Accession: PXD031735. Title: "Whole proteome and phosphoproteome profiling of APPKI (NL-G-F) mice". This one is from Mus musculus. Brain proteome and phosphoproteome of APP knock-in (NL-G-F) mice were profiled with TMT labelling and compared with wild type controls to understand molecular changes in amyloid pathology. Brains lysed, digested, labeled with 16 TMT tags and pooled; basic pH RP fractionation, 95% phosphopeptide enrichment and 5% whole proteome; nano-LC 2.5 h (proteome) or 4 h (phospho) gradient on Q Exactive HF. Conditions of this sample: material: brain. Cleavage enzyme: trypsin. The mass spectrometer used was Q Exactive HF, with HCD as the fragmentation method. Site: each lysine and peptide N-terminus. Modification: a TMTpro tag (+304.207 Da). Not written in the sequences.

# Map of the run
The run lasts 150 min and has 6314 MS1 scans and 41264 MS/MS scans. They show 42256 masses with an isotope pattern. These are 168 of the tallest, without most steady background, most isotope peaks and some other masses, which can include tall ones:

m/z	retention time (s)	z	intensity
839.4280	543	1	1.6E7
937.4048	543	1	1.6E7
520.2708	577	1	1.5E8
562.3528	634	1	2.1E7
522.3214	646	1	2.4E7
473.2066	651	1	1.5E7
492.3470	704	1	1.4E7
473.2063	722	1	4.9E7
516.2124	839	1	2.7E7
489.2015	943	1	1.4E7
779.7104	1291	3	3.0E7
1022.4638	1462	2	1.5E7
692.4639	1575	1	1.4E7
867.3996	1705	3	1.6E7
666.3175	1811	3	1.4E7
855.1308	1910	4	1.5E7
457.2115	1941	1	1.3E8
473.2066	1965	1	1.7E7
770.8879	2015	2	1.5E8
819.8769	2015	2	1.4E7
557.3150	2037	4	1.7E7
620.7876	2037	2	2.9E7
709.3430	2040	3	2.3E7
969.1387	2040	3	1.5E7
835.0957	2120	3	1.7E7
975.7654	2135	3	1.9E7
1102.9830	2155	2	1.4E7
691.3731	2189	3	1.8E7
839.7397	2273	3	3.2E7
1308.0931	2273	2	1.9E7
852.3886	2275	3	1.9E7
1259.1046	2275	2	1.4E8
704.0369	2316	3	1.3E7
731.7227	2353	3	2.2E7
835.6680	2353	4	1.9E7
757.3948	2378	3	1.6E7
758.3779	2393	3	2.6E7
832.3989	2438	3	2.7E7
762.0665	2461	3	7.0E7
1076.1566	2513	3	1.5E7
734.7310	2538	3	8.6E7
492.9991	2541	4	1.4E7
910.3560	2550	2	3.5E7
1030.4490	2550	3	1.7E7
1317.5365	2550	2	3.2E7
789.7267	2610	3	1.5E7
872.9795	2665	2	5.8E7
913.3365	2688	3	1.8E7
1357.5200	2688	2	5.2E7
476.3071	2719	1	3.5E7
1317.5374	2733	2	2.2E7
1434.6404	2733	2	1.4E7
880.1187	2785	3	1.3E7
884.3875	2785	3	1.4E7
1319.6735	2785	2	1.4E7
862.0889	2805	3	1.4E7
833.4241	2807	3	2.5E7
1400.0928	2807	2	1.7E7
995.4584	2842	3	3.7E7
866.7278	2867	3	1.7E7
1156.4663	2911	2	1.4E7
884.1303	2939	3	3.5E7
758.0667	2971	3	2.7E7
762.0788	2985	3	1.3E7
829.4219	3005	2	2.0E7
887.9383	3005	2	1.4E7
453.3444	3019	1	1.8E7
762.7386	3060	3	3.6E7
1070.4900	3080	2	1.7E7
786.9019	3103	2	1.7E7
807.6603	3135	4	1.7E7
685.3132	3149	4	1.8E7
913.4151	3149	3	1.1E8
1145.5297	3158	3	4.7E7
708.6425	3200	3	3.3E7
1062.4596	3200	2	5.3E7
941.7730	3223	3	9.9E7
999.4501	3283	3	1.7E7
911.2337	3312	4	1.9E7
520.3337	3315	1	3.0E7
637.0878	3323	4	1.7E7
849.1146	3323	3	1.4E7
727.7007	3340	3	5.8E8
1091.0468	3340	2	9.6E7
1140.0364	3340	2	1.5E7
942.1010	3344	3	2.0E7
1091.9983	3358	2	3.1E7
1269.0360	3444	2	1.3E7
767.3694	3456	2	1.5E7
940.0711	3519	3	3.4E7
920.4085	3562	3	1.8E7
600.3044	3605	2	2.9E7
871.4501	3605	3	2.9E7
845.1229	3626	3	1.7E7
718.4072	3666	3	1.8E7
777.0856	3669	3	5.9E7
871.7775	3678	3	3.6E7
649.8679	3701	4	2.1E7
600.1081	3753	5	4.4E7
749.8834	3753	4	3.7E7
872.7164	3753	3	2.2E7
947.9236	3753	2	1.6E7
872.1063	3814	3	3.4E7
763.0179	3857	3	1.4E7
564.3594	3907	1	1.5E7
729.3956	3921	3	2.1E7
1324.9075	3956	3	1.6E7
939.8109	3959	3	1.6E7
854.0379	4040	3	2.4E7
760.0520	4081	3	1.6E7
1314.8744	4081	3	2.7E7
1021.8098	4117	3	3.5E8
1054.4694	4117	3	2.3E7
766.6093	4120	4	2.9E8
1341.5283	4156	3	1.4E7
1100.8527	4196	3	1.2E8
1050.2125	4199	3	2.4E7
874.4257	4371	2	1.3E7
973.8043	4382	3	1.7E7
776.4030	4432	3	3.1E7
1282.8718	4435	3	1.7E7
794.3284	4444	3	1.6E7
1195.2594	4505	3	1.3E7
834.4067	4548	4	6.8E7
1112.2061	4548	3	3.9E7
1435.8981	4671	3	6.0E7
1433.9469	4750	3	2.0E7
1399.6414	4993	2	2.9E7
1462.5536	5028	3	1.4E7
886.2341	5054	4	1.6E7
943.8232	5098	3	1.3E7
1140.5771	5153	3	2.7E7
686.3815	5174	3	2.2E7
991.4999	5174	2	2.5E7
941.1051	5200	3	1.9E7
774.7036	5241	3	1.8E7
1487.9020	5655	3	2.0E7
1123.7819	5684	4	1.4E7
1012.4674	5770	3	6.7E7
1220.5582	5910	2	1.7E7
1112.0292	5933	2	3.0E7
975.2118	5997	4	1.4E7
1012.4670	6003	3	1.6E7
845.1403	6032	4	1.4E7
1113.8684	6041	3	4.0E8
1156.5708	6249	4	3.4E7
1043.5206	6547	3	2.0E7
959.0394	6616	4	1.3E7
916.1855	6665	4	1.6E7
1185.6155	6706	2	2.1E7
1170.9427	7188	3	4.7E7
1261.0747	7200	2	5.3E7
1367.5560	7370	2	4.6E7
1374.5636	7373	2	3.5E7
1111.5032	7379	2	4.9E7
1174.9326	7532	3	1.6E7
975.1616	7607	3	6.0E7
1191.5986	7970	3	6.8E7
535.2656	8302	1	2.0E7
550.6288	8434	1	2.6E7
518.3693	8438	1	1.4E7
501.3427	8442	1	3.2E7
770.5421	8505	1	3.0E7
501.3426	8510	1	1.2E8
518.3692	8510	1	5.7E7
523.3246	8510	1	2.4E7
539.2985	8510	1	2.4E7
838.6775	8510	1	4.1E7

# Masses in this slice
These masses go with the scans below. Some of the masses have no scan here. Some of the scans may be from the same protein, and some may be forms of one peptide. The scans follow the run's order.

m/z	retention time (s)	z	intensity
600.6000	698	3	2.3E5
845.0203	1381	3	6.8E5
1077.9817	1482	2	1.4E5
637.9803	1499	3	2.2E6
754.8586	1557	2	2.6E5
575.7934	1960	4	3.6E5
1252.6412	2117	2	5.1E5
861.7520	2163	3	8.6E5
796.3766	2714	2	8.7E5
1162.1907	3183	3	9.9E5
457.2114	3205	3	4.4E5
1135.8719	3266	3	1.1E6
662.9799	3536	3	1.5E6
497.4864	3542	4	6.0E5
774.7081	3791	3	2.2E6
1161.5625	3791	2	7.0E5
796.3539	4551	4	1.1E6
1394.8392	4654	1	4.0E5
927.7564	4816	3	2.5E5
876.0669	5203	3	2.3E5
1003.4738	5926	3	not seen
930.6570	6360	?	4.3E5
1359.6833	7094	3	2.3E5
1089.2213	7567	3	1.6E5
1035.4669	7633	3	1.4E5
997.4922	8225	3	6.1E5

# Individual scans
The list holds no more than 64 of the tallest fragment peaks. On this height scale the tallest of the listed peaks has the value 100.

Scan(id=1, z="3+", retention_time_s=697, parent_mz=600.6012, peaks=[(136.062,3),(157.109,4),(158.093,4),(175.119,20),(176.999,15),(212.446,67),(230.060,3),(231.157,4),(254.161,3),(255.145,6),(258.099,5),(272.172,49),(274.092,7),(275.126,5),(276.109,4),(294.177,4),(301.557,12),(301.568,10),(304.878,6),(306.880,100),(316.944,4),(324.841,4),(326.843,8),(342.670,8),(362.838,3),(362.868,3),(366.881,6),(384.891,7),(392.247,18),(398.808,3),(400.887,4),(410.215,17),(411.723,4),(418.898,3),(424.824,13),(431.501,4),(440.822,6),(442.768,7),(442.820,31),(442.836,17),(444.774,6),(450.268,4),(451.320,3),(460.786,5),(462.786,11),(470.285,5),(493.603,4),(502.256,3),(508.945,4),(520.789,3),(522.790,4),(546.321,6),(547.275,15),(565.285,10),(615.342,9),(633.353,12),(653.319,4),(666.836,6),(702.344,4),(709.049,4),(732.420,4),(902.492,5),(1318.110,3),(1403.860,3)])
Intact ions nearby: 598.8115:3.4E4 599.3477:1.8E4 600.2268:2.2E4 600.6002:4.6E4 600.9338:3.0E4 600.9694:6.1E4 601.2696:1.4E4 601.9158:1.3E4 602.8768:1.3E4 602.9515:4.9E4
Peptide candidates:
  SPGSVST[Phospho]HHSS[Phospho]PR, probability 45%
  SPGSVS[Phospho]THHSS[Phospho]PR, probability 45%
The peaks do not settle the modification site.
From: Membrane-associated guanylate kinase, WW and PDZ domain-containing protein 2 (Magi2, Q9WVQ1)
Fragment annotation, taking the likeliest candidate:
157.109 → y1-H2O
158.093 → y1-NH3
175.119 → y1
254.161 → y2-H2O
255.145 → y2-NH3
272.172 → y2
392.247 → b1
546.321 → b3
565.285 → y5-H3PO4
615.342 → b4-H2O
633.353 → b4
702.344 → y6-H3PO4
732.420 → b5
902.492 → b7-H3PO4

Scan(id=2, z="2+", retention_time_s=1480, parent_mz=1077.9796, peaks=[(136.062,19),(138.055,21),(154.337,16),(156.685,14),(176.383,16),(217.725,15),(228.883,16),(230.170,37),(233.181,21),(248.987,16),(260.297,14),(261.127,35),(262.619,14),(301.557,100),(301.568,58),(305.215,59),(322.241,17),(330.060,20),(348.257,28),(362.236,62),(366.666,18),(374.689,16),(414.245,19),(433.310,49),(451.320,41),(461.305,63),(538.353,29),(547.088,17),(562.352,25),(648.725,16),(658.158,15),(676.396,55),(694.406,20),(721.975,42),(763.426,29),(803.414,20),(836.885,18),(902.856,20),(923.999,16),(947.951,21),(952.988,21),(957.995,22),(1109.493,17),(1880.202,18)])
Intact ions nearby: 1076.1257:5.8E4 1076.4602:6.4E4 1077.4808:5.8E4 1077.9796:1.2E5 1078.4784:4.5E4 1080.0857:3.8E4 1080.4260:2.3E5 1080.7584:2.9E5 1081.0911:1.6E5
Peptide candidates:
  GVTSNTSDS[Phospho]ESS[Phospho]SK with an M+1 precursor, probability 15%
  GVTSNT[Phospho]SDSESS[Phospho]SK with an M+1 precursor, probability 15%
  GVTSNTS[Phospho]DSESS[Phospho]SK with an M+1 precursor, probability 10%
  GVTSNTSDS[Phospho]ES[Phospho]SSK with an M+1 precursor, probability 10%
The peaks do not settle the modification site.
From: Disks large homolog 3 (Dlg3, P70175), if the peptide is right
Fragment annotation, taking the likeliest candidate:
305.215 → intact tag
362.236 → b1
433.310 → a2
451.320 → y1
461.305 → b2
538.353 → y2
562.352 → b3
694.406 → y4-H3PO4
763.426 → b5

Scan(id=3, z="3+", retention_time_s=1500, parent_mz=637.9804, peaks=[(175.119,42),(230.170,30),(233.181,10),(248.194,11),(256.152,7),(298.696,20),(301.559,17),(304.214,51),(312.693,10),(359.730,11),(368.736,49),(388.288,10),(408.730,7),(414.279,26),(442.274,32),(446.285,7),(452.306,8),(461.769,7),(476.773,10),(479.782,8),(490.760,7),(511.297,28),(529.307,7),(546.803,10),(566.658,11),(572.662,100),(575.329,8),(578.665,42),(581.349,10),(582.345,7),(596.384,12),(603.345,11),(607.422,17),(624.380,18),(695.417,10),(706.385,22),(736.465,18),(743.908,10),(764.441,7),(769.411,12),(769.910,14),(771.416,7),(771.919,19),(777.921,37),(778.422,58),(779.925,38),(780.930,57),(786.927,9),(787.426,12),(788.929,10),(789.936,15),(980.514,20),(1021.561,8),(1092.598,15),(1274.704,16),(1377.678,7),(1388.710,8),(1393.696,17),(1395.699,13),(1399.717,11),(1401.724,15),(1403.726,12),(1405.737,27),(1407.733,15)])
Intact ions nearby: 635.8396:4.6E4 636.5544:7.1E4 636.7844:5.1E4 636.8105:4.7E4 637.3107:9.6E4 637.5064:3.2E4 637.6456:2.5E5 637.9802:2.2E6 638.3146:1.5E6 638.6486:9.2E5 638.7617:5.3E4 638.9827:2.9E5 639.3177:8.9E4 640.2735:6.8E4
Peptide candidates:
  HS[Phospho]LAS[Phospho]TDEKR, probability 80%
  HS[Phospho]LAST[Phospho]DEKR, probability 15%
The peaks do not settle the modification site.
From: Prolow-density lipoprotein receptor-related protein 1 (Lrp1, Q91ZX7)
Fragment annotation, taking the likeliest candidate:
175.119 → y1
256.152 → b2-H3PO4++
304.214 → y2++
312.693 → b3-H3PO4++
359.730 → y3-H2O++
368.736 → y3++
414.279 → a1
442.274 → b1
476.773 → y5++
511.297 → b2-H3PO4
546.803 → y7-H3PO4++
603.345 → y8-H3PO4++
607.422 → y2
624.380 → b3-H3PO4
695.417 → b4-H3PO4
736.465 → y3
1021.561 → y6-H3PO4
1092.598 → y7-H3PO4

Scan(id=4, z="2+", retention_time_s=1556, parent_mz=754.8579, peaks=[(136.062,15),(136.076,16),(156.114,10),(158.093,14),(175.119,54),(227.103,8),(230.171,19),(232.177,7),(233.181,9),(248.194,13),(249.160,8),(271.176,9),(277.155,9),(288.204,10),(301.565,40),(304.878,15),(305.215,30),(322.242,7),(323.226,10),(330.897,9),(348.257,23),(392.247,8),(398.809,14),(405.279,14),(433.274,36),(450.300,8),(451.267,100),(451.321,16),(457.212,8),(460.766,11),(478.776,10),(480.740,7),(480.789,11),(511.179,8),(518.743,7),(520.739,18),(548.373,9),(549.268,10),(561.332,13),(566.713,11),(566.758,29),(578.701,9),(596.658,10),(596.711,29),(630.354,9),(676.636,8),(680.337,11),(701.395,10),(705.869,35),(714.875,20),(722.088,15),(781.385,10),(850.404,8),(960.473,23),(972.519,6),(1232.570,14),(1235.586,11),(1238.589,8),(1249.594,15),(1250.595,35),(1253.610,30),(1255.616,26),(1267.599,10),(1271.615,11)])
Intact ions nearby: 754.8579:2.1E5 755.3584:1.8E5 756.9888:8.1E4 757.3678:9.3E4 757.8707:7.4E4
Peptide candidates:
  QQS[Phospho]TNDYIR, probability 98%
From: CKLF-like MARVEL transmembrane domain-containing protein 4 (Cmtm4, Q8CJ61)
Fragment annotation:
136.076 → imm(Y)
158.093 → y1-NH3
175.119 → y1
271.176 → y2-NH3
288.204 → y2
305.215 → intact tag
405.279 → a1
433.274 → b1
451.267 → y3
549.268 → y4-NH3
561.332 → b2
630.354 → b3-H3PO4
680.337 → y5
705.869 → prec-H3PO4++
781.385 → y6
850.404 → y7-H3PO4
960.473 → b6-H3PO4

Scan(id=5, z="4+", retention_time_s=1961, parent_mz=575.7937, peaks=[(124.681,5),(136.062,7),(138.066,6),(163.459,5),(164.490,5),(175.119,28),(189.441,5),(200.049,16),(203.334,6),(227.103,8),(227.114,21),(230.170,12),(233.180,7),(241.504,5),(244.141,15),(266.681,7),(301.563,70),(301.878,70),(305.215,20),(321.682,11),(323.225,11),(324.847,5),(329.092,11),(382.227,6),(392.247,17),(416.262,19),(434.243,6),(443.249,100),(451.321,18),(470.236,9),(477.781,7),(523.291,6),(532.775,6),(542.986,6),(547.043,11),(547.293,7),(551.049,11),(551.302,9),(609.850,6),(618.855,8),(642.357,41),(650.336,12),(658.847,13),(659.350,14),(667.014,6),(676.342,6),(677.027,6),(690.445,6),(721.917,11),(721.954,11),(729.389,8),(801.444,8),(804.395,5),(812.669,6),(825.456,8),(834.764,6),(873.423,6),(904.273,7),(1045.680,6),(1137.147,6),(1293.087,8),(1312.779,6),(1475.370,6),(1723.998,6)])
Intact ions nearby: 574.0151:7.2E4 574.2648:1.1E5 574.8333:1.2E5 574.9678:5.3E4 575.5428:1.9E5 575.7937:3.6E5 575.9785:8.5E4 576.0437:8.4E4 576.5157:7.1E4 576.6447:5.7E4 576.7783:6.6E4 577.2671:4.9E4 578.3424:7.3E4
Peptide candidates:
  ART[Phospho]ESRDVDSRPEIQR with an M+1 precursor, probability 40%
  ARTES[Phospho]RDVDSRPEIQR with an M+1 precursor, probability 40%
The peaks do not settle the modification site.
From: CKLF-like MARVEL transmembrane domain-containing protein 4 (Cmtm4, Q8CJ61)
Fragment annotation, taking the likeliest candidate:
175.119 → y1
266.681 → b2++
305.215 → intact tag
321.682 → y5++
416.262 → y3
434.243 → y7-H2O++
443.249 → y7++
470.236 → internal-SRPE
551.049 → prec-H3PO4++++
551.302 → prec-H3PO4++++ isotope
642.357 → y5
658.847 → b9-H3PO4++
659.350 → b9-H3PO4++ isotope

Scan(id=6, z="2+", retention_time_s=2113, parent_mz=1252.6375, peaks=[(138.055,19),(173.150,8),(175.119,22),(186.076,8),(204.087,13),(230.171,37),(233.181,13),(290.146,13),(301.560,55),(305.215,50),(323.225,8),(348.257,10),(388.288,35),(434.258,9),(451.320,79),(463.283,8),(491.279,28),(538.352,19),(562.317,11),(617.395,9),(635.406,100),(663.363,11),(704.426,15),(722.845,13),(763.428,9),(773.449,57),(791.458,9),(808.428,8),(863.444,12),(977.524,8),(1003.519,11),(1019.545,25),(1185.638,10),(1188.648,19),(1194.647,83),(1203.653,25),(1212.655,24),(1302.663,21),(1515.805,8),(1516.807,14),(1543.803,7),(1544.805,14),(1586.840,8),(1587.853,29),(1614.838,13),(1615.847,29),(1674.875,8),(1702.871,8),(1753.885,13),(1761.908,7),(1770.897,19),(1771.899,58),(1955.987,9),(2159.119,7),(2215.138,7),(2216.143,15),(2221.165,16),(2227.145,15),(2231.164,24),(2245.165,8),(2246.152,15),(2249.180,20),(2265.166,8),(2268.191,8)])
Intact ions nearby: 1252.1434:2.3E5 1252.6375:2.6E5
Peptide candidates:
  GEATAERPGEAAVASS[Phospho]PSK with an M+1 precursor, probability 98%
From: Myristoylated alanine-rich C-kinase substrate (Marcks, P26645)
Fragment annotation:
305.215 → intact tag
451.320 → y1
463.283 → a2
491.279 → b2
538.352 → y2
562.317 → b3
617.395 → y3-H2O
635.406 → y3
663.363 → b4
704.426 → y4-H3PO4
791.458 → y5-H3PO4
863.444 → b6
1019.545 → b7
1302.663 → b10
1515.805 → a13
1516.807 → a13 isotope
1543.803 → b13
1544.805 → b13 isotope
1586.840 → a14
1587.853 → a14 isotope
1614.838 → b14
1615.847 → b14 isotope
1770.897 → b16-H3PO4
1771.899 → b16-H3PO4 isotope

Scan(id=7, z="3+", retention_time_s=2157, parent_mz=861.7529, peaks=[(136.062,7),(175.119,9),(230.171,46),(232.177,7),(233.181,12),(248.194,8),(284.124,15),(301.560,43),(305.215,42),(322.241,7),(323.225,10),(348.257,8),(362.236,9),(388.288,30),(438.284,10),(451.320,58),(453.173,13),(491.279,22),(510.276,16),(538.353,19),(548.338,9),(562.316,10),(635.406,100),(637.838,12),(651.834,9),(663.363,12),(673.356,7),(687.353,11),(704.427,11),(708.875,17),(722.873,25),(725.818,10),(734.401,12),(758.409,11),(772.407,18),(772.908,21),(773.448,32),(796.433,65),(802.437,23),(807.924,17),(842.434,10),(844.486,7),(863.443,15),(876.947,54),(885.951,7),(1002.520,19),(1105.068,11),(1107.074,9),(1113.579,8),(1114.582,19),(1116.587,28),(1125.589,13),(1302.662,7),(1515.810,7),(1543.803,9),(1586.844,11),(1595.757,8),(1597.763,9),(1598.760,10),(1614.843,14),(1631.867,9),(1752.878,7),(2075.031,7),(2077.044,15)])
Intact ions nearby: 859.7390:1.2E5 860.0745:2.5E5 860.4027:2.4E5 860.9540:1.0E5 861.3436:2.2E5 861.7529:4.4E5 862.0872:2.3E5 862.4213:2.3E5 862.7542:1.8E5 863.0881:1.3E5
Peptide candidates:
  GEATAERPGEAAVAS[Phospho]S[Phospho]PSK, probability 99%
From: Myristoylated alanine-rich C-kinase substrate (Marcks, P26645)
Fragment annotation:
284.124 → internal-PGE
305.215 → intact tag
362.236 → b1
451.320 → y1
491.279 → b2
510.276 → b7++
538.353 → y2
562.316 → b3
635.406 → y3
651.834 → b10++
663.363 → b4
687.353 → b11++
704.427 → y4-H3PO4
722.873 → b12++
725.818 → y11-NH3++
734.401 → b5
772.407 → b13++
772.908 → b13++ isotope
807.924 → b14++
842.434 → b15-H3PO4++
863.443 → b6
1002.520 → b7-NH3
1302.662 → b10
1515.810 → a13
1543.803 → b13
1586.844 → a14
1614.843 → b14

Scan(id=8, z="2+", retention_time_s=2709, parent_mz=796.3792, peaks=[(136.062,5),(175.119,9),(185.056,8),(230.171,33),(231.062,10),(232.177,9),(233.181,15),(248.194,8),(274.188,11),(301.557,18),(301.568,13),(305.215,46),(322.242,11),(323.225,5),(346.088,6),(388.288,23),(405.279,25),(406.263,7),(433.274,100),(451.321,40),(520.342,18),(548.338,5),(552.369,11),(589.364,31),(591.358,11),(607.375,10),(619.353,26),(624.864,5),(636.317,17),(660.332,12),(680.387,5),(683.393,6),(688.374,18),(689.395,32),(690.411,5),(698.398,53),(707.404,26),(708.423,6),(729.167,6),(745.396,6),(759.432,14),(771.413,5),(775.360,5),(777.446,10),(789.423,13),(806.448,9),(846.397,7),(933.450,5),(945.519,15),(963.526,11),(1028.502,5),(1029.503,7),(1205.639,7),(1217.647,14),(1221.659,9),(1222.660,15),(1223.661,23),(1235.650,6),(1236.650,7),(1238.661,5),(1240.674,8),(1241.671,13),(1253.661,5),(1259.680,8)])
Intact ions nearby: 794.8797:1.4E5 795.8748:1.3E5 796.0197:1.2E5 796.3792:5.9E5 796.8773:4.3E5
Peptide candidates:
  QWS[Phospho]TSS[Phospho]K, probability 90%
From: Membrane-associated phosphatidylinositol transfer protein 2 (Pitpnm2, Q6ZPQ6)
Fragment annotation:
305.215 → intact tag
405.279 → a1
433.274 → b1
451.321 → y1
520.342 → y2-H3PO4
591.358 → a2
607.375 → y3-H3PO4
619.353 → b2
688.374 → b3-H3PO4
708.423 → y4-H3PO4
789.423 → b4-H3PO4

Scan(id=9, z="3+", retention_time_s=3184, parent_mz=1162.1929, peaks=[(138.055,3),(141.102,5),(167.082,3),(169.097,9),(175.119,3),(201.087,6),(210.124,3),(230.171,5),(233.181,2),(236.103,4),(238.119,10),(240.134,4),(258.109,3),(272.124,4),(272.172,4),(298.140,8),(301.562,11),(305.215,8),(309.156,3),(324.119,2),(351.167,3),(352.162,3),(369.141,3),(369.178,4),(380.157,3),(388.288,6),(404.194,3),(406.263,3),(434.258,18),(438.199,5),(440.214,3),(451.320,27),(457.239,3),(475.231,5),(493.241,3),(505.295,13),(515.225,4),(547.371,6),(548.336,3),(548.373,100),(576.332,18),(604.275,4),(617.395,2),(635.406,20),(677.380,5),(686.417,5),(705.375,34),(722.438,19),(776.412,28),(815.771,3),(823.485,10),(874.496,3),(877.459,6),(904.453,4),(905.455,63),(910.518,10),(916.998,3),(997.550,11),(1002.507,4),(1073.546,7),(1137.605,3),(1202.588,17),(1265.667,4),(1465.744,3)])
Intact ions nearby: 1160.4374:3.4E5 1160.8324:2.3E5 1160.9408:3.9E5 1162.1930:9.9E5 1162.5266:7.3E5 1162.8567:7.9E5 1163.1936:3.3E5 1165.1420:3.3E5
Peptide candidates:
  EAAEAEPAEPSS[Phospho]PAAEAEGAS[Phospho]ASSTSSPK, probability 75%
  EAAEAEPAEPS[Phospho]SPAAEAEGAS[Phospho]ASSTSSPK, probability 20%
The peaks do not settle the modification site.
From: Myristoylated alanine-rich C-kinase substrate (Marcks, P26645)
Fragment annotation, taking the likeliest candidate:
141.102 → internal-PA-CO
169.097 → internal-PA
201.087 → internal-AE
240.134 → internal-PAA
258.109 → internal-AEG
272.124 → internal-AAE
298.140 → internal-AEP
305.215 → intact tag
369.178 → internal-AEPA
406.263 → a1
434.258 → b1
440.214 → internal-PAAEA
451.320 → y1
505.295 → b2
548.336 → a3
548.373 → y2
576.332 → b3
617.395 → y3-H2O
635.406 → y3
677.380 → a4
705.375 → b4
722.438 → y4
776.412 → b5
823.485 → y5
877.459 → a6
905.455 → b6
910.518 → y6
997.550 → y7
1002.507 → b7
1073.546 → b8
1137.605 → y9-H3PO4
1202.588 → b9
1265.667 → y11-H3PO4
1465.744 → y13-H3PO4

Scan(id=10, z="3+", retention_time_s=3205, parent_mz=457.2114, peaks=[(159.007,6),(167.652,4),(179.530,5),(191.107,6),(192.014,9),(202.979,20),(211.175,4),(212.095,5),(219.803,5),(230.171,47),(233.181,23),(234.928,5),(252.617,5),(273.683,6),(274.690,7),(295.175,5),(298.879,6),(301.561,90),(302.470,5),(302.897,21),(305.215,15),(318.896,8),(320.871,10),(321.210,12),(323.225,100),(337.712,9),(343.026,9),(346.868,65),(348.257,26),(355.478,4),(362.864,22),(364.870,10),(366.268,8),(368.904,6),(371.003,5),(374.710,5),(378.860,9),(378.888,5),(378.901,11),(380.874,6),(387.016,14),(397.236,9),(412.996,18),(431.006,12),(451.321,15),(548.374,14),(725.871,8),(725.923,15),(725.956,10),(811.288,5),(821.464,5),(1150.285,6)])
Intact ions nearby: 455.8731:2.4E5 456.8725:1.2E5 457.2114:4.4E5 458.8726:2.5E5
Peptide candidates: unassigned

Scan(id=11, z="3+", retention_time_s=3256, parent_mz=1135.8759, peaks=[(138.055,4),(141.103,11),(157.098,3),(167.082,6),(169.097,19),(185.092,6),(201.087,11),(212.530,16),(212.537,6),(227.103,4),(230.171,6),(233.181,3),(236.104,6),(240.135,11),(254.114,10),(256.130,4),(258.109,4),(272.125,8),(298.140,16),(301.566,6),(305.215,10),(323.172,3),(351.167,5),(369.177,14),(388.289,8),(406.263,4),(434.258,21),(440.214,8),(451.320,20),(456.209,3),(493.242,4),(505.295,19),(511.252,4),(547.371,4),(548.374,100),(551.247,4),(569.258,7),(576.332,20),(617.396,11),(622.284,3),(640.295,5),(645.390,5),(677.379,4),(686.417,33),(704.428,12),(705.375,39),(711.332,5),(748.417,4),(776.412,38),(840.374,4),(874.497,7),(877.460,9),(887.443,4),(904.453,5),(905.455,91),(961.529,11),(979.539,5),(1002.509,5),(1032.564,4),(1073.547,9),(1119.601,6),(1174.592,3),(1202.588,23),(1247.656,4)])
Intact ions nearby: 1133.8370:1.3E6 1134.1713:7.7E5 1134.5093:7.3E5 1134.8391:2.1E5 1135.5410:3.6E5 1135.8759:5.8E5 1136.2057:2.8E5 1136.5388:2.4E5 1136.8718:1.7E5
Peptide candidates:
  EAAEAEPAEPSSPAAEAEGASASSTSS[Phospho]PK with an M+1 precursor, probability 95%
From: Myristoylated alanine-rich C-kinase substrate (Marcks, P26645)
Fragment annotation:
141.103 → internal-PA-CO
157.098 → internal-PS-CO
167.082 → internal-PS-H2O
169.097 → internal-PA
185.092 → internal-PS
201.087 → internal-AE
227.103 → internal-EP
240.135 → internal-PAA
254.114 → internal-AAE-H2O
256.130 → internal-SPA
258.109 → internal-AEG
272.125 → internal-AAE
298.140 → internal-AEP
305.215 → intact tag
369.177 → internal-AEPA
406.263 → a1
434.258 → b1
440.214 → internal-PSSPA
451.320 → y1
505.295 → b2
511.252 → internal-PSSPAA
548.374 → y2
569.258 → internal-PAEPSS
576.332 → b3
617.396 → y3-H3PO4
677.379 → a4
704.428 → y4-H3PO4
705.375 → b4
748.417 → a5
776.412 → b5
877.460 → a6
887.443 → b6-H2O
905.455 → b6
979.539 → y7-H3PO4
1002.509 → b7
1073.547 → b8
1174.592 → a9
1202.588 → b9

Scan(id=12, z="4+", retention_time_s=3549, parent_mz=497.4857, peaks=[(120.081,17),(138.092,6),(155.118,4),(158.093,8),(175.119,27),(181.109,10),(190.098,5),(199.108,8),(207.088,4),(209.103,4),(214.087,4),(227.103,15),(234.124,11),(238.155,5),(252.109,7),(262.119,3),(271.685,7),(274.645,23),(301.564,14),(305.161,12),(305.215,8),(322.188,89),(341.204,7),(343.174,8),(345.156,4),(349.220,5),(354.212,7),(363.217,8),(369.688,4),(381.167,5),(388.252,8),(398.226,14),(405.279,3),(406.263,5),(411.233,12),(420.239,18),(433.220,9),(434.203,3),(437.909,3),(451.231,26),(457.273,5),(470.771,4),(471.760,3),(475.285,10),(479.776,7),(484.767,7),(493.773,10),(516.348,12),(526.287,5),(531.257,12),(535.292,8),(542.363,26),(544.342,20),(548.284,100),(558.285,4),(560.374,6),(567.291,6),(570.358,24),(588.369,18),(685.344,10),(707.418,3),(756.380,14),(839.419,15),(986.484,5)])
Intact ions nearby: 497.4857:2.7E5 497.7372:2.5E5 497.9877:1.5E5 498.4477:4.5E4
Peptide candidates:
  TS[Phospho]IHNFM[Oxidation]AHPEFR, probability 90%
  T[Phospho]SIHNFM[Oxidation]AHPEFR, probability 10%
The peaks do not settle the modification site.
From: Plasma membrane calcium-transporting ATPase 2 (Atp2b2, Q9R0K7)
Fragment annotation, taking the likeliest candidate:
120.081 → imm(F)
158.093 → y1-NH3
175.119 → y1
181.109 → internal-AH-CO
199.108 → internal-PE-CO
209.103 → internal-AH
227.103 → internal-PE
234.124 → internal-NF-CO
252.109 → internal-HN
262.119 → internal-NF
274.645 → y4++
305.161 → y2-NH3
305.215 → intact tag
322.188 → y2
343.174 → y5++
363.217 → b4-H3PO4++
369.688 → y6-H2O++
406.263 → b1
420.239 → b5-H3PO4++
433.220 → y3-H2O
434.203 → y3-NH3
451.231 → y3
475.285 → b2-H3PO4
493.773 → b6-H3PO4++
531.257 → y4-NH3
548.284 → y4
567.291 → b7-H3PO4++
588.369 → b3-H3PO4
685.344 → y5
756.380 → y6
839.419 → y7-CH4SO
986.484 → y8-CH4SO

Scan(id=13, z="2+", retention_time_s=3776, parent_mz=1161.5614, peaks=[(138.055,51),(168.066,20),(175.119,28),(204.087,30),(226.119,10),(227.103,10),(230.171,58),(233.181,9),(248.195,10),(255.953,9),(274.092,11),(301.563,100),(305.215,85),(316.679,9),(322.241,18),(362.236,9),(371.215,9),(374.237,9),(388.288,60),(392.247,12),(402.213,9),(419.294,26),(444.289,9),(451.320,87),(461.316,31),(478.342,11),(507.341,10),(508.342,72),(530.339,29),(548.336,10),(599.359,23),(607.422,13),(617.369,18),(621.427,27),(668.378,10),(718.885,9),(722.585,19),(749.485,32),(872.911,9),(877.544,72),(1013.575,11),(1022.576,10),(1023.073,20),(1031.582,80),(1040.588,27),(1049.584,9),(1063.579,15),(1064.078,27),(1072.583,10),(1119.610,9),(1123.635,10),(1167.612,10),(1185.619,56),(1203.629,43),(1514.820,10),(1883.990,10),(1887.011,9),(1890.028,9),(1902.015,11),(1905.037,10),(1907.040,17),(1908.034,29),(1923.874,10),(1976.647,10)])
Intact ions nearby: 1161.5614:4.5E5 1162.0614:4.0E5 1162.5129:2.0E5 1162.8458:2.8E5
Peptide candidates:
  RS[Phospho]SSS[Phospho]TM[Oxidation]LDGAGALGK, probability 20%
  RS[Phospho]SSST[Phospho]M[Oxidation]LDGAGALGK, probability 15%
  RS[Phospho]SS[Phospho]STM[Oxidation]LDGAGALGK, probability 15%
  RSS[Phospho]SS[Phospho]TM[Oxidation]LDGAGALGK, probability 15%
The peaks do not settle the modification site.
From: Membrane-associated phosphatidylinositol transfer protein 2 (Pitpnm2, Q6ZPQ6), if the peptide is right
Fragment annotation, taking the likeliest candidate:
305.215 → intact tag
451.320 → y1
461.316 → b1
508.342 → y2
530.339 → b2-H3PO4
617.369 → b3-H3PO4
621.427 → y3
749.485 → y5
877.544 → y7

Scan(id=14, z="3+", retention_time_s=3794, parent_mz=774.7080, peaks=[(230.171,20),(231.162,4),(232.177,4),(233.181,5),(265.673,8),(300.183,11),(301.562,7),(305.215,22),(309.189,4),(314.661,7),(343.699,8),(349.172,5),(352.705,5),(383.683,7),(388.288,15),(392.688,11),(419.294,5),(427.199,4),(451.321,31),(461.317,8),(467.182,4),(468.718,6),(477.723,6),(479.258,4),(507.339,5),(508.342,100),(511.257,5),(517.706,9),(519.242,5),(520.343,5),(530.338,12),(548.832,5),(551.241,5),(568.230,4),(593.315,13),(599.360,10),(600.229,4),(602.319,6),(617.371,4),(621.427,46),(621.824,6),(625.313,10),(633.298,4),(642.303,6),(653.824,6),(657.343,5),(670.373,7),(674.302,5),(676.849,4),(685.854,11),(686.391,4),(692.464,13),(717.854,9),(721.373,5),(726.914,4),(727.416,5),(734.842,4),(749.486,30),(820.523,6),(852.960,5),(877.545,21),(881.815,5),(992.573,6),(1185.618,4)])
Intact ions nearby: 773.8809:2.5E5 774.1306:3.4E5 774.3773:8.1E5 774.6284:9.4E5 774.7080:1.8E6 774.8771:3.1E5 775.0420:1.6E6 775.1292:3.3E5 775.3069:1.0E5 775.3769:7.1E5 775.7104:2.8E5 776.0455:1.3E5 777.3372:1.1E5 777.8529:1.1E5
Peptide candidates:
  RS[Phospho]SS[Phospho]STM[Oxidation]LDGAGALGK, probability 40%
  RS[Phospho]SSS[Phospho]TM[Oxidation]LDGAGALGK, probability 25%
  RS[Phospho]SSST[Phospho]M[Oxidation]LDGAGALGK, probability 20%
  RS[Phospho]S[Phospho]SSTM[Oxidation]LDGAGALGK, probability 5%
The peaks do not settle the modification site.
From: Membrane-associated phosphatidylinositol transfer protein 2 (Pitpnm2, Q6ZPQ6)
Fragment annotation, taking the likeliest candidate:
231.162 → b1++
265.673 → b2-H3PO4++
305.215 → intact tag
309.189 → b3-H3PO4++
314.661 → b2++
349.172 → b3-H2O++
392.688 → b4-H3PO4++
451.321 → y1
461.317 → b1
508.342 → y2
530.338 → b2-H3PO4
600.229 → b7-H2O++
617.371 → b3-H3PO4
621.427 → y3
674.302 → b9-H3PO4++
692.464 → y4
749.486 → y5
820.523 → y6
877.545 → y7
992.573 → y8

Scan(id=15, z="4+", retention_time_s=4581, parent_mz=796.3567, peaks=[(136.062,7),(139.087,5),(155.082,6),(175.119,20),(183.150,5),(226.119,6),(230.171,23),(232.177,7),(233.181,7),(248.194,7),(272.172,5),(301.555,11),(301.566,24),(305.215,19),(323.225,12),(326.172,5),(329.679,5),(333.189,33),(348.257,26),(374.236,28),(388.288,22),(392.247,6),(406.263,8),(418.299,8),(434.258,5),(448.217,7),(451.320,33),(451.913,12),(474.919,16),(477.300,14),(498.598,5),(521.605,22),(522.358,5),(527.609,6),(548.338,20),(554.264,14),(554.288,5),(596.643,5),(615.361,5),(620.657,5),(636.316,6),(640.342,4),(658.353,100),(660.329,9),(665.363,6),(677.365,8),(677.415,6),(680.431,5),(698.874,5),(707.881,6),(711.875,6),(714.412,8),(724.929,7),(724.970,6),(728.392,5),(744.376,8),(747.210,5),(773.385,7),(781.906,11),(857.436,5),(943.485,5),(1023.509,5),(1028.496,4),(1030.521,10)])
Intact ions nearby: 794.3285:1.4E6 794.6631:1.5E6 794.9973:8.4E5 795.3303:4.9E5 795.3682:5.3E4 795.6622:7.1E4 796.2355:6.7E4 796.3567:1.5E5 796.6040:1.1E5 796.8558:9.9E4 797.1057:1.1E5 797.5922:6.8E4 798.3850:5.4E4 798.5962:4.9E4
Peptide candidates:
  TAAPS[Phospho]PDRRDS[Phospho]AS[Phospho]PGAASGLDPLDSAR, probability 75%
  TAAPS[Phospho]PDRRDSAS[Phospho]PGAAS[Phospho]GLDPLDSAR, probability 5%
The peaks do not settle the modification site.
From: Potassium/sodium hyperpolarization-activated cyclic nucleotide-gated channel 2 (Hcn2, O88703)
Fragment annotation, taking the likeliest candidate:
175.119 → y1
226.119 → internal-PGA
305.215 → intact tag
326.172 → internal-LDP
329.679 → y6++
333.189 → y3
406.263 → b1
448.217 → y4
477.300 → b2
548.338 → b3
640.342 → y6-H2O
658.353 → y6
660.329 → b9-NH3++
677.365 → b10-H3PO4++
714.412 → b5-H3PO4
773.385 → y7
943.485 → y9
1030.521 → y10

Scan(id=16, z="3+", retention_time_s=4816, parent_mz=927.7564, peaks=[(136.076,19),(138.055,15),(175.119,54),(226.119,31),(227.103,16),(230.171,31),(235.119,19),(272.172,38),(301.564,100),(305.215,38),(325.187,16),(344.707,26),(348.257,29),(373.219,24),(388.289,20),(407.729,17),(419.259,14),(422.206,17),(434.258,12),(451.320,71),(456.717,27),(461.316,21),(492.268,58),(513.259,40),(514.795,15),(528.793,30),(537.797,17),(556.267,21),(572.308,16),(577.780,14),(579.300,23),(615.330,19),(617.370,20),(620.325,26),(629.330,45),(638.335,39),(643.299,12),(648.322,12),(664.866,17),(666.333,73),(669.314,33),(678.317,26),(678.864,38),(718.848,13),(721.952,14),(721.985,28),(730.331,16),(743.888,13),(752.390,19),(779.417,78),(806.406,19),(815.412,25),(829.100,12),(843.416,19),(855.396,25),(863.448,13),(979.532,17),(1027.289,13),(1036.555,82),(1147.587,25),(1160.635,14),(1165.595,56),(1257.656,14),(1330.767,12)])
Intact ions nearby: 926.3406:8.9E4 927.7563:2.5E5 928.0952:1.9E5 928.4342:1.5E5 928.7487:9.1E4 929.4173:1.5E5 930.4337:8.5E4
Peptide candidates:
  RSS[Phospho]AGS[Phospho]LESNVEGSIISSPHM[Oxidation]R, probability 55%
  RS[Phospho]SAGS[Phospho]LESNVEGSIISSPHM[Oxidation]R, probability 35%
The peaks do not settle the modification site.
From: IQ motif and Sec7 domain 1 (Iqsec1, E9PUA3)
Fragment annotation, taking the likeliest candidate:
175.119 → y1
305.215 → intact tag
344.707 → b4-H3PO4++
373.219 → b5-H3PO4++
422.206 → b5++
456.717 → b6-H3PO4++
461.316 → b1
492.268 → y4-CH4SO
513.259 → b7-H3PO4++
556.267 → y4
577.780 → b8-H3PO4++
579.300 → y5-CH4SO
617.370 → b3-H3PO4
643.299 → y5
666.333 → y6-CH4SO
678.317 → b10-H3PO4++
730.331 → y6
779.417 → y7-CH4SO
979.532 → y9-CH4SO
1036.555 → y10-CH4SO
1165.595 → y11-CH4SO

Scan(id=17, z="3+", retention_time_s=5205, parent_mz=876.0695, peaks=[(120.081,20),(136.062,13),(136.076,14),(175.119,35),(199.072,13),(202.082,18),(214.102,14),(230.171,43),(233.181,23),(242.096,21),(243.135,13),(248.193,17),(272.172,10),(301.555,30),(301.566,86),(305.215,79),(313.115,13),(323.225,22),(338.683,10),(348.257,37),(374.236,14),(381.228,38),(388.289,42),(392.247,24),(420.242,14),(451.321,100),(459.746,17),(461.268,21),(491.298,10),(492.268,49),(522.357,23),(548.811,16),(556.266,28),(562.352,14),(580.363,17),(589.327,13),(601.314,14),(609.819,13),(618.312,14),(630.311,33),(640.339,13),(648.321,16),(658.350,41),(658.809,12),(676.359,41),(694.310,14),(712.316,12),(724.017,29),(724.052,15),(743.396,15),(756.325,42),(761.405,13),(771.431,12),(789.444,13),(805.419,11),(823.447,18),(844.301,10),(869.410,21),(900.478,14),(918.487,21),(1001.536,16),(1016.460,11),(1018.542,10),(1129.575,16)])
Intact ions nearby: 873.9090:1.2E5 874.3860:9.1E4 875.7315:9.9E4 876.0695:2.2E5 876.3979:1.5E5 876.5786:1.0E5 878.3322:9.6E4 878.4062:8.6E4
Peptide candidates:
  SS[Phospho]AGSLESNVEGSIISS[Phospho]PHM[Oxidation]R with an M+1 precursor, probability 45%
  S[Phospho]SAGSLESNVEGSIISS[Phospho]PHM[Oxidation]R with an M+1 precursor, probability 25%
  SS[Phospho]AGSLESNVEGSIIS[Phospho]SPHM[Oxidation]R with an M+1 precursor, probability 10%
  S[Phospho]SAGSLESNVEGSIIS[Phospho]SPHM[Oxidation]R with an M+1 precursor, probability 5%
The peaks do not settle the modification site.
From: IQ motif and Sec7 domain 1 (Iqsec1, E9PUA3)
Fragment annotation, taking the likeliest candidate:
175.119 → y1
305.215 → intact tag
392.247 → b1
461.268 → b2-H3PO4
492.268 → y4-CH4SO
556.266 → y4
589.327 → b4-H3PO4
676.359 → b5-H3PO4
712.316 → y6-H3PO4
756.325 → b5-H2O
789.444 → b6-H3PO4
869.410 → b6-H2O
918.487 → b7-H3PO4
1016.460 → b7

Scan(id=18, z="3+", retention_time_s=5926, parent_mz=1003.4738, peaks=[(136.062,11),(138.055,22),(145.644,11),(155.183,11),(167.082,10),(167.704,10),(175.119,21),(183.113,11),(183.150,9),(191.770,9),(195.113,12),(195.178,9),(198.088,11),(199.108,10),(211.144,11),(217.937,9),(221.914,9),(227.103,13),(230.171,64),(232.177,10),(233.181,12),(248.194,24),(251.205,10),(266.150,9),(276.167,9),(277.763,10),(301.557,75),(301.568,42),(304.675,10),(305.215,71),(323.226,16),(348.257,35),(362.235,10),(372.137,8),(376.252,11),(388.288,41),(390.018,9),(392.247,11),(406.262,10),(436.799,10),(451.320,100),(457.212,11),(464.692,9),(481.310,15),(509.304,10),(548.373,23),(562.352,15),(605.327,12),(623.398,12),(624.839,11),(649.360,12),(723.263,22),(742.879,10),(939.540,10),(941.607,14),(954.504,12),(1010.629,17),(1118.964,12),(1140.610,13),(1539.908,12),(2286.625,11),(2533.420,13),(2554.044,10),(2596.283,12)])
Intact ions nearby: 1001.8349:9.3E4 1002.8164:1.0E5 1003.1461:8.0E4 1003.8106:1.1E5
Peptide candidates: unknown

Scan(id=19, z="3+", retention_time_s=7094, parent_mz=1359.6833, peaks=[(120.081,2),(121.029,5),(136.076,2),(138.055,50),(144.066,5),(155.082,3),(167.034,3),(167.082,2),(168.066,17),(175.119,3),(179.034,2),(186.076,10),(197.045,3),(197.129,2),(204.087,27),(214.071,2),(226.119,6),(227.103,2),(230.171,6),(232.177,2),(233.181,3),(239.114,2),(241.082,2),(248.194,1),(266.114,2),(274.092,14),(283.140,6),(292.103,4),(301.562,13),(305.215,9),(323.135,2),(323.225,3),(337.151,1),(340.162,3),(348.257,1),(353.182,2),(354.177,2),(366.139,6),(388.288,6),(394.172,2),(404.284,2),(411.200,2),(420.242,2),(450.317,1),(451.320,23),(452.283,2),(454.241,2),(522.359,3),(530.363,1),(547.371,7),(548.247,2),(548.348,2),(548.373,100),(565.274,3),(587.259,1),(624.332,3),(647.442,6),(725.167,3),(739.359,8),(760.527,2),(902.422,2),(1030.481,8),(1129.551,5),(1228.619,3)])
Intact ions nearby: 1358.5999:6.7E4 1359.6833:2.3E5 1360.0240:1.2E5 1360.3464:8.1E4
Peptide candidates:
  FGDDYQVVT[Phospho]TSSSGSGLQPQGPGQGPQQQLVPK with an M+1 precursor, probability 15%
  FGDDYQVVTTS[Phospho]SSGSGLQPQGPGQGPQQQLVPK with an M+1 precursor, probability 15%
  FGDDYQVVTTSSSGS[Phospho]GLQPQGPGQGPQQQLVPK with an M+1 precursor, probability 15%
  FGDDYQVVTTSS[Phospho]SGSGLQPQGPGQGPQQQLVPK with an M+1 precursor, probability 15%
The peaks do not settle the modification site.
From: G protein-activated inward rectifier potassium channel 1 (Kcnj3, P63250), if the peptide is right
Fragment annotation, taking the likeliest candidate:
120.081 → imm(F)
136.076 → imm(Y)
283.140 → internal-PQG
305.215 → intact tag
340.162 → internal-QGPG
354.177 → internal-QPQ
411.200 → internal-QPQG
451.320 → y1
452.283 → b1
530.363 → y2-H2O
548.373 → y2
565.274 → internal-PQGPGQ
624.332 → b3
647.442 → y3
739.359 → b4
760.527 → y4
902.422 → b5
1030.481 → b6
1129.551 → b7
1228.619 → b8

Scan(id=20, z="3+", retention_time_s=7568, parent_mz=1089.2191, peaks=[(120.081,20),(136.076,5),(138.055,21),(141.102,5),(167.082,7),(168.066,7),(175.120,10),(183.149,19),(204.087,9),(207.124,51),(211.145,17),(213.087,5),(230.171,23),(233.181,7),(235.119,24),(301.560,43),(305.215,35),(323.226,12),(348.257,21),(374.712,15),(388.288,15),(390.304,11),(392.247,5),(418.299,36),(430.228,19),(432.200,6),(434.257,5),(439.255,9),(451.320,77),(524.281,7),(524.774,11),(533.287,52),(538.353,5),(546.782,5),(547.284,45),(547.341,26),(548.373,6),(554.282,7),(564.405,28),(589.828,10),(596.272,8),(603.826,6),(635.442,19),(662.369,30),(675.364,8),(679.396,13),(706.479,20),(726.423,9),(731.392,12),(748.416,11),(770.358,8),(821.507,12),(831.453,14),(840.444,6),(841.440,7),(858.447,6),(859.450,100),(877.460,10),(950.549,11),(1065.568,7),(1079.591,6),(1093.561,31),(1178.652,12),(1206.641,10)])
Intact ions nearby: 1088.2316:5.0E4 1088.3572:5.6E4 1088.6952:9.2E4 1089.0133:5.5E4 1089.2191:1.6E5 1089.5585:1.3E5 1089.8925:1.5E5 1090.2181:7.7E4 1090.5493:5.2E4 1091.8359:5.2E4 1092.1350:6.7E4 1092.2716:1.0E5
Peptide candidates:
  IEDS[Phospho]QPHIPLIDDTDLEEDAALK, probability 99%
From: Plasma membrane calcium-transporting ATPase 2 (Atp2b2, Q9R0K7)
Fragment annotation:
183.149 → internal-IP-CO
207.124 → internal-PH-CO
211.145 → internal-IP
235.119 → internal-PH
305.215 → intact tag
390.304 → a1
418.299 → b1
439.255 → internal-PLID
451.320 → y1
547.284 → b7-H3PO4++
547.341 → b2
554.282 → internal-PLIDD
564.405 → y2
596.272 → b7++
603.826 → b8-H3PO4++
635.442 → y3
662.369 → b3
706.479 → y4
731.392 → b4-H3PO4
821.507 → y5
859.450 → b5-H3PO4
950.549 → y6
1079.591 → y7
1093.561 → b7-H3PO4
1206.641 → b8-H3PO4

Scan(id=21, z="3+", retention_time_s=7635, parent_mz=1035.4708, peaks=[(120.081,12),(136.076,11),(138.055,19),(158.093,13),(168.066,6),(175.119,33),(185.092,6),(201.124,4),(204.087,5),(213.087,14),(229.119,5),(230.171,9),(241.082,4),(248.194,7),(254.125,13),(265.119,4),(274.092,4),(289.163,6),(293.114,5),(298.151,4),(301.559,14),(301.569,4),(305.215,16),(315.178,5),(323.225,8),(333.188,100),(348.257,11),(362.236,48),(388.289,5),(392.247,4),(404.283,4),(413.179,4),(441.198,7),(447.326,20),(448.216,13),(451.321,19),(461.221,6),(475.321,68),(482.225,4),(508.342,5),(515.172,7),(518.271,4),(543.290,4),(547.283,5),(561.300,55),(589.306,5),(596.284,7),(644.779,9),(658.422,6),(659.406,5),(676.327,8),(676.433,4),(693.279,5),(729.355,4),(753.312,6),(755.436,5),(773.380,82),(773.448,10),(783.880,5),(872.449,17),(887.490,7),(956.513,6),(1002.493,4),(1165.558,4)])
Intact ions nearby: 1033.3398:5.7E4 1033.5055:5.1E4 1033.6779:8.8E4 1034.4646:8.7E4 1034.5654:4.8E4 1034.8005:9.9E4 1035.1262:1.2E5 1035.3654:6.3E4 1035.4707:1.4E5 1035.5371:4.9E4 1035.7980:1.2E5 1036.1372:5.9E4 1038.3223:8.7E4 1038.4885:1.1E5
Peptide candidates: unidentified

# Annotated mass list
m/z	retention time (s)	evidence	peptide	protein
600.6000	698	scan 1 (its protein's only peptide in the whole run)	SPGSVST[Phospho]HHSS[Phospho]PR (site uncertain)	Magi2 (rests on one peptide)
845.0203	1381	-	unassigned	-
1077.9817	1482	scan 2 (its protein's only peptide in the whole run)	GVTSNTSDS[Phospho]ESS[Phospho]SK with an M+1 precursor (only a guess)	Dlg3, if the peptide is right (rests on one peptide)
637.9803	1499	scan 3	HS[Phospho]LAS[Phospho]TDEKR (site uncertain)	Lrp1
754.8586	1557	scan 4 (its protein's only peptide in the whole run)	QQS[Phospho]TNDYIR	Cmtm4 (rests on one peptide)
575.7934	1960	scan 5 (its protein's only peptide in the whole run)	ART[Phospho]ESRDVDSRPEIQR with an M+1 precursor (site uncertain)	Cmtm4 (rests on one peptide)
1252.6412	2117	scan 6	GEATAERPGEAAVASS[Phospho]PSK with an M+1 precursor	Marcks
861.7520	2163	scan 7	GEATAERPGEAAVAS[Phospho]S[Phospho]PSK	Marcks
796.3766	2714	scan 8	QWS[Phospho]TSS[Phospho]K	Pitpnm2
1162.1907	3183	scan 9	EAAEAEPAEPSS[Phospho]PAAEAEGAS[Phospho]ASSTSSPK (site uncertain)	Marcks
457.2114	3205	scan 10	unassigned	-
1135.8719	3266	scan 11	EAAEAEPAEPSSPAAEAEGASASSTSS[Phospho]PK with an M+1 precursor	Marcks
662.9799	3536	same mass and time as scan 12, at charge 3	TS[Phospho]IHNFM[Oxidation]AHPEFR (site uncertain)	Atp2b2
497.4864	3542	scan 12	TS[Phospho]IHNFM[Oxidation]AHPEFR (site uncertain)	Atp2b2
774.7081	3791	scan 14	RS[Phospho]SS[Phospho]STM[Oxidation]LDGAGALGK (site uncertain)	Pitpnm2
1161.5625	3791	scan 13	RS[Phospho]SSS[Phospho]TM[Oxidation]LDGAGALGK (only a guess)	Pitpnm2, if the peptide is right
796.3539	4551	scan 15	TAAPS[Phospho]PDRRDS[Phospho]AS[Phospho]PGAASGLDPLDSAR (site uncertain)	Hcn2
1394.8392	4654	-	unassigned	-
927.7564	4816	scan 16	RSS[Phospho]AGS[Phospho]LESNVEGSIISSPHM[Oxidation]R (site uncertain)	Iqsec1
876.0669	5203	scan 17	SS[Phospho]AGSLESNVEGSIISS[Phospho]PHM[Oxidation]R with an M+1 precursor (site uncertain)	Iqsec1
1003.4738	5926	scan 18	unassigned	-
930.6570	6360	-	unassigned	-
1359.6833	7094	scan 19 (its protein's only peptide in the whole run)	FGDDYQVVT[Phospho]TSSSGSGLQPQGPGQGPQQQLVPK with an M+1 precursor (only a guess)	Kcnj3, if the peptide is right (rests on one peptide)
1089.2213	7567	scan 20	IEDS[Phospho]QPHIPLIDDTDLEEDAALK	Atp2b2
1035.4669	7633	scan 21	unassigned	-
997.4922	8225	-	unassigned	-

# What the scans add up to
- Scans 4 and 5: 2 peptides of CKLF-like MARVEL transmembrane domain-containing protein 4 (Cmtm4, Q8CJ61). These scans cover residues 181-205 of its 208 residues.
- Scans 6, 7, 9 and 11: 2 peptides of Myristoylated alanine-rich C-kinase substrate (Marcks, P26645). These scans cover residues 12-30 and 102-130 of its 309 residues.
- Scans 8 and 14: 2 peptides of Membrane-associated phosphatidylinositol transfer protein 2 (Pitpnm2, Q6ZPQ6). These scans cover residues 300-306 and 685-700 of its 1335 residues. Scan 13 may belong here too.
- Scans 12 and 20: 2 peptides of Plasma membrane calcium-transporting ATPase 2 (Atp2b2, Q9R0K7). These scans cover residues 1117-1152 of its 1198 residues.
- Scans 16 and 17: 2 peptides of IQ motif and Sec7 domain 1 (Iqsec1, E9PUA3). These scans cover residues 922-943 of its 1099 residues.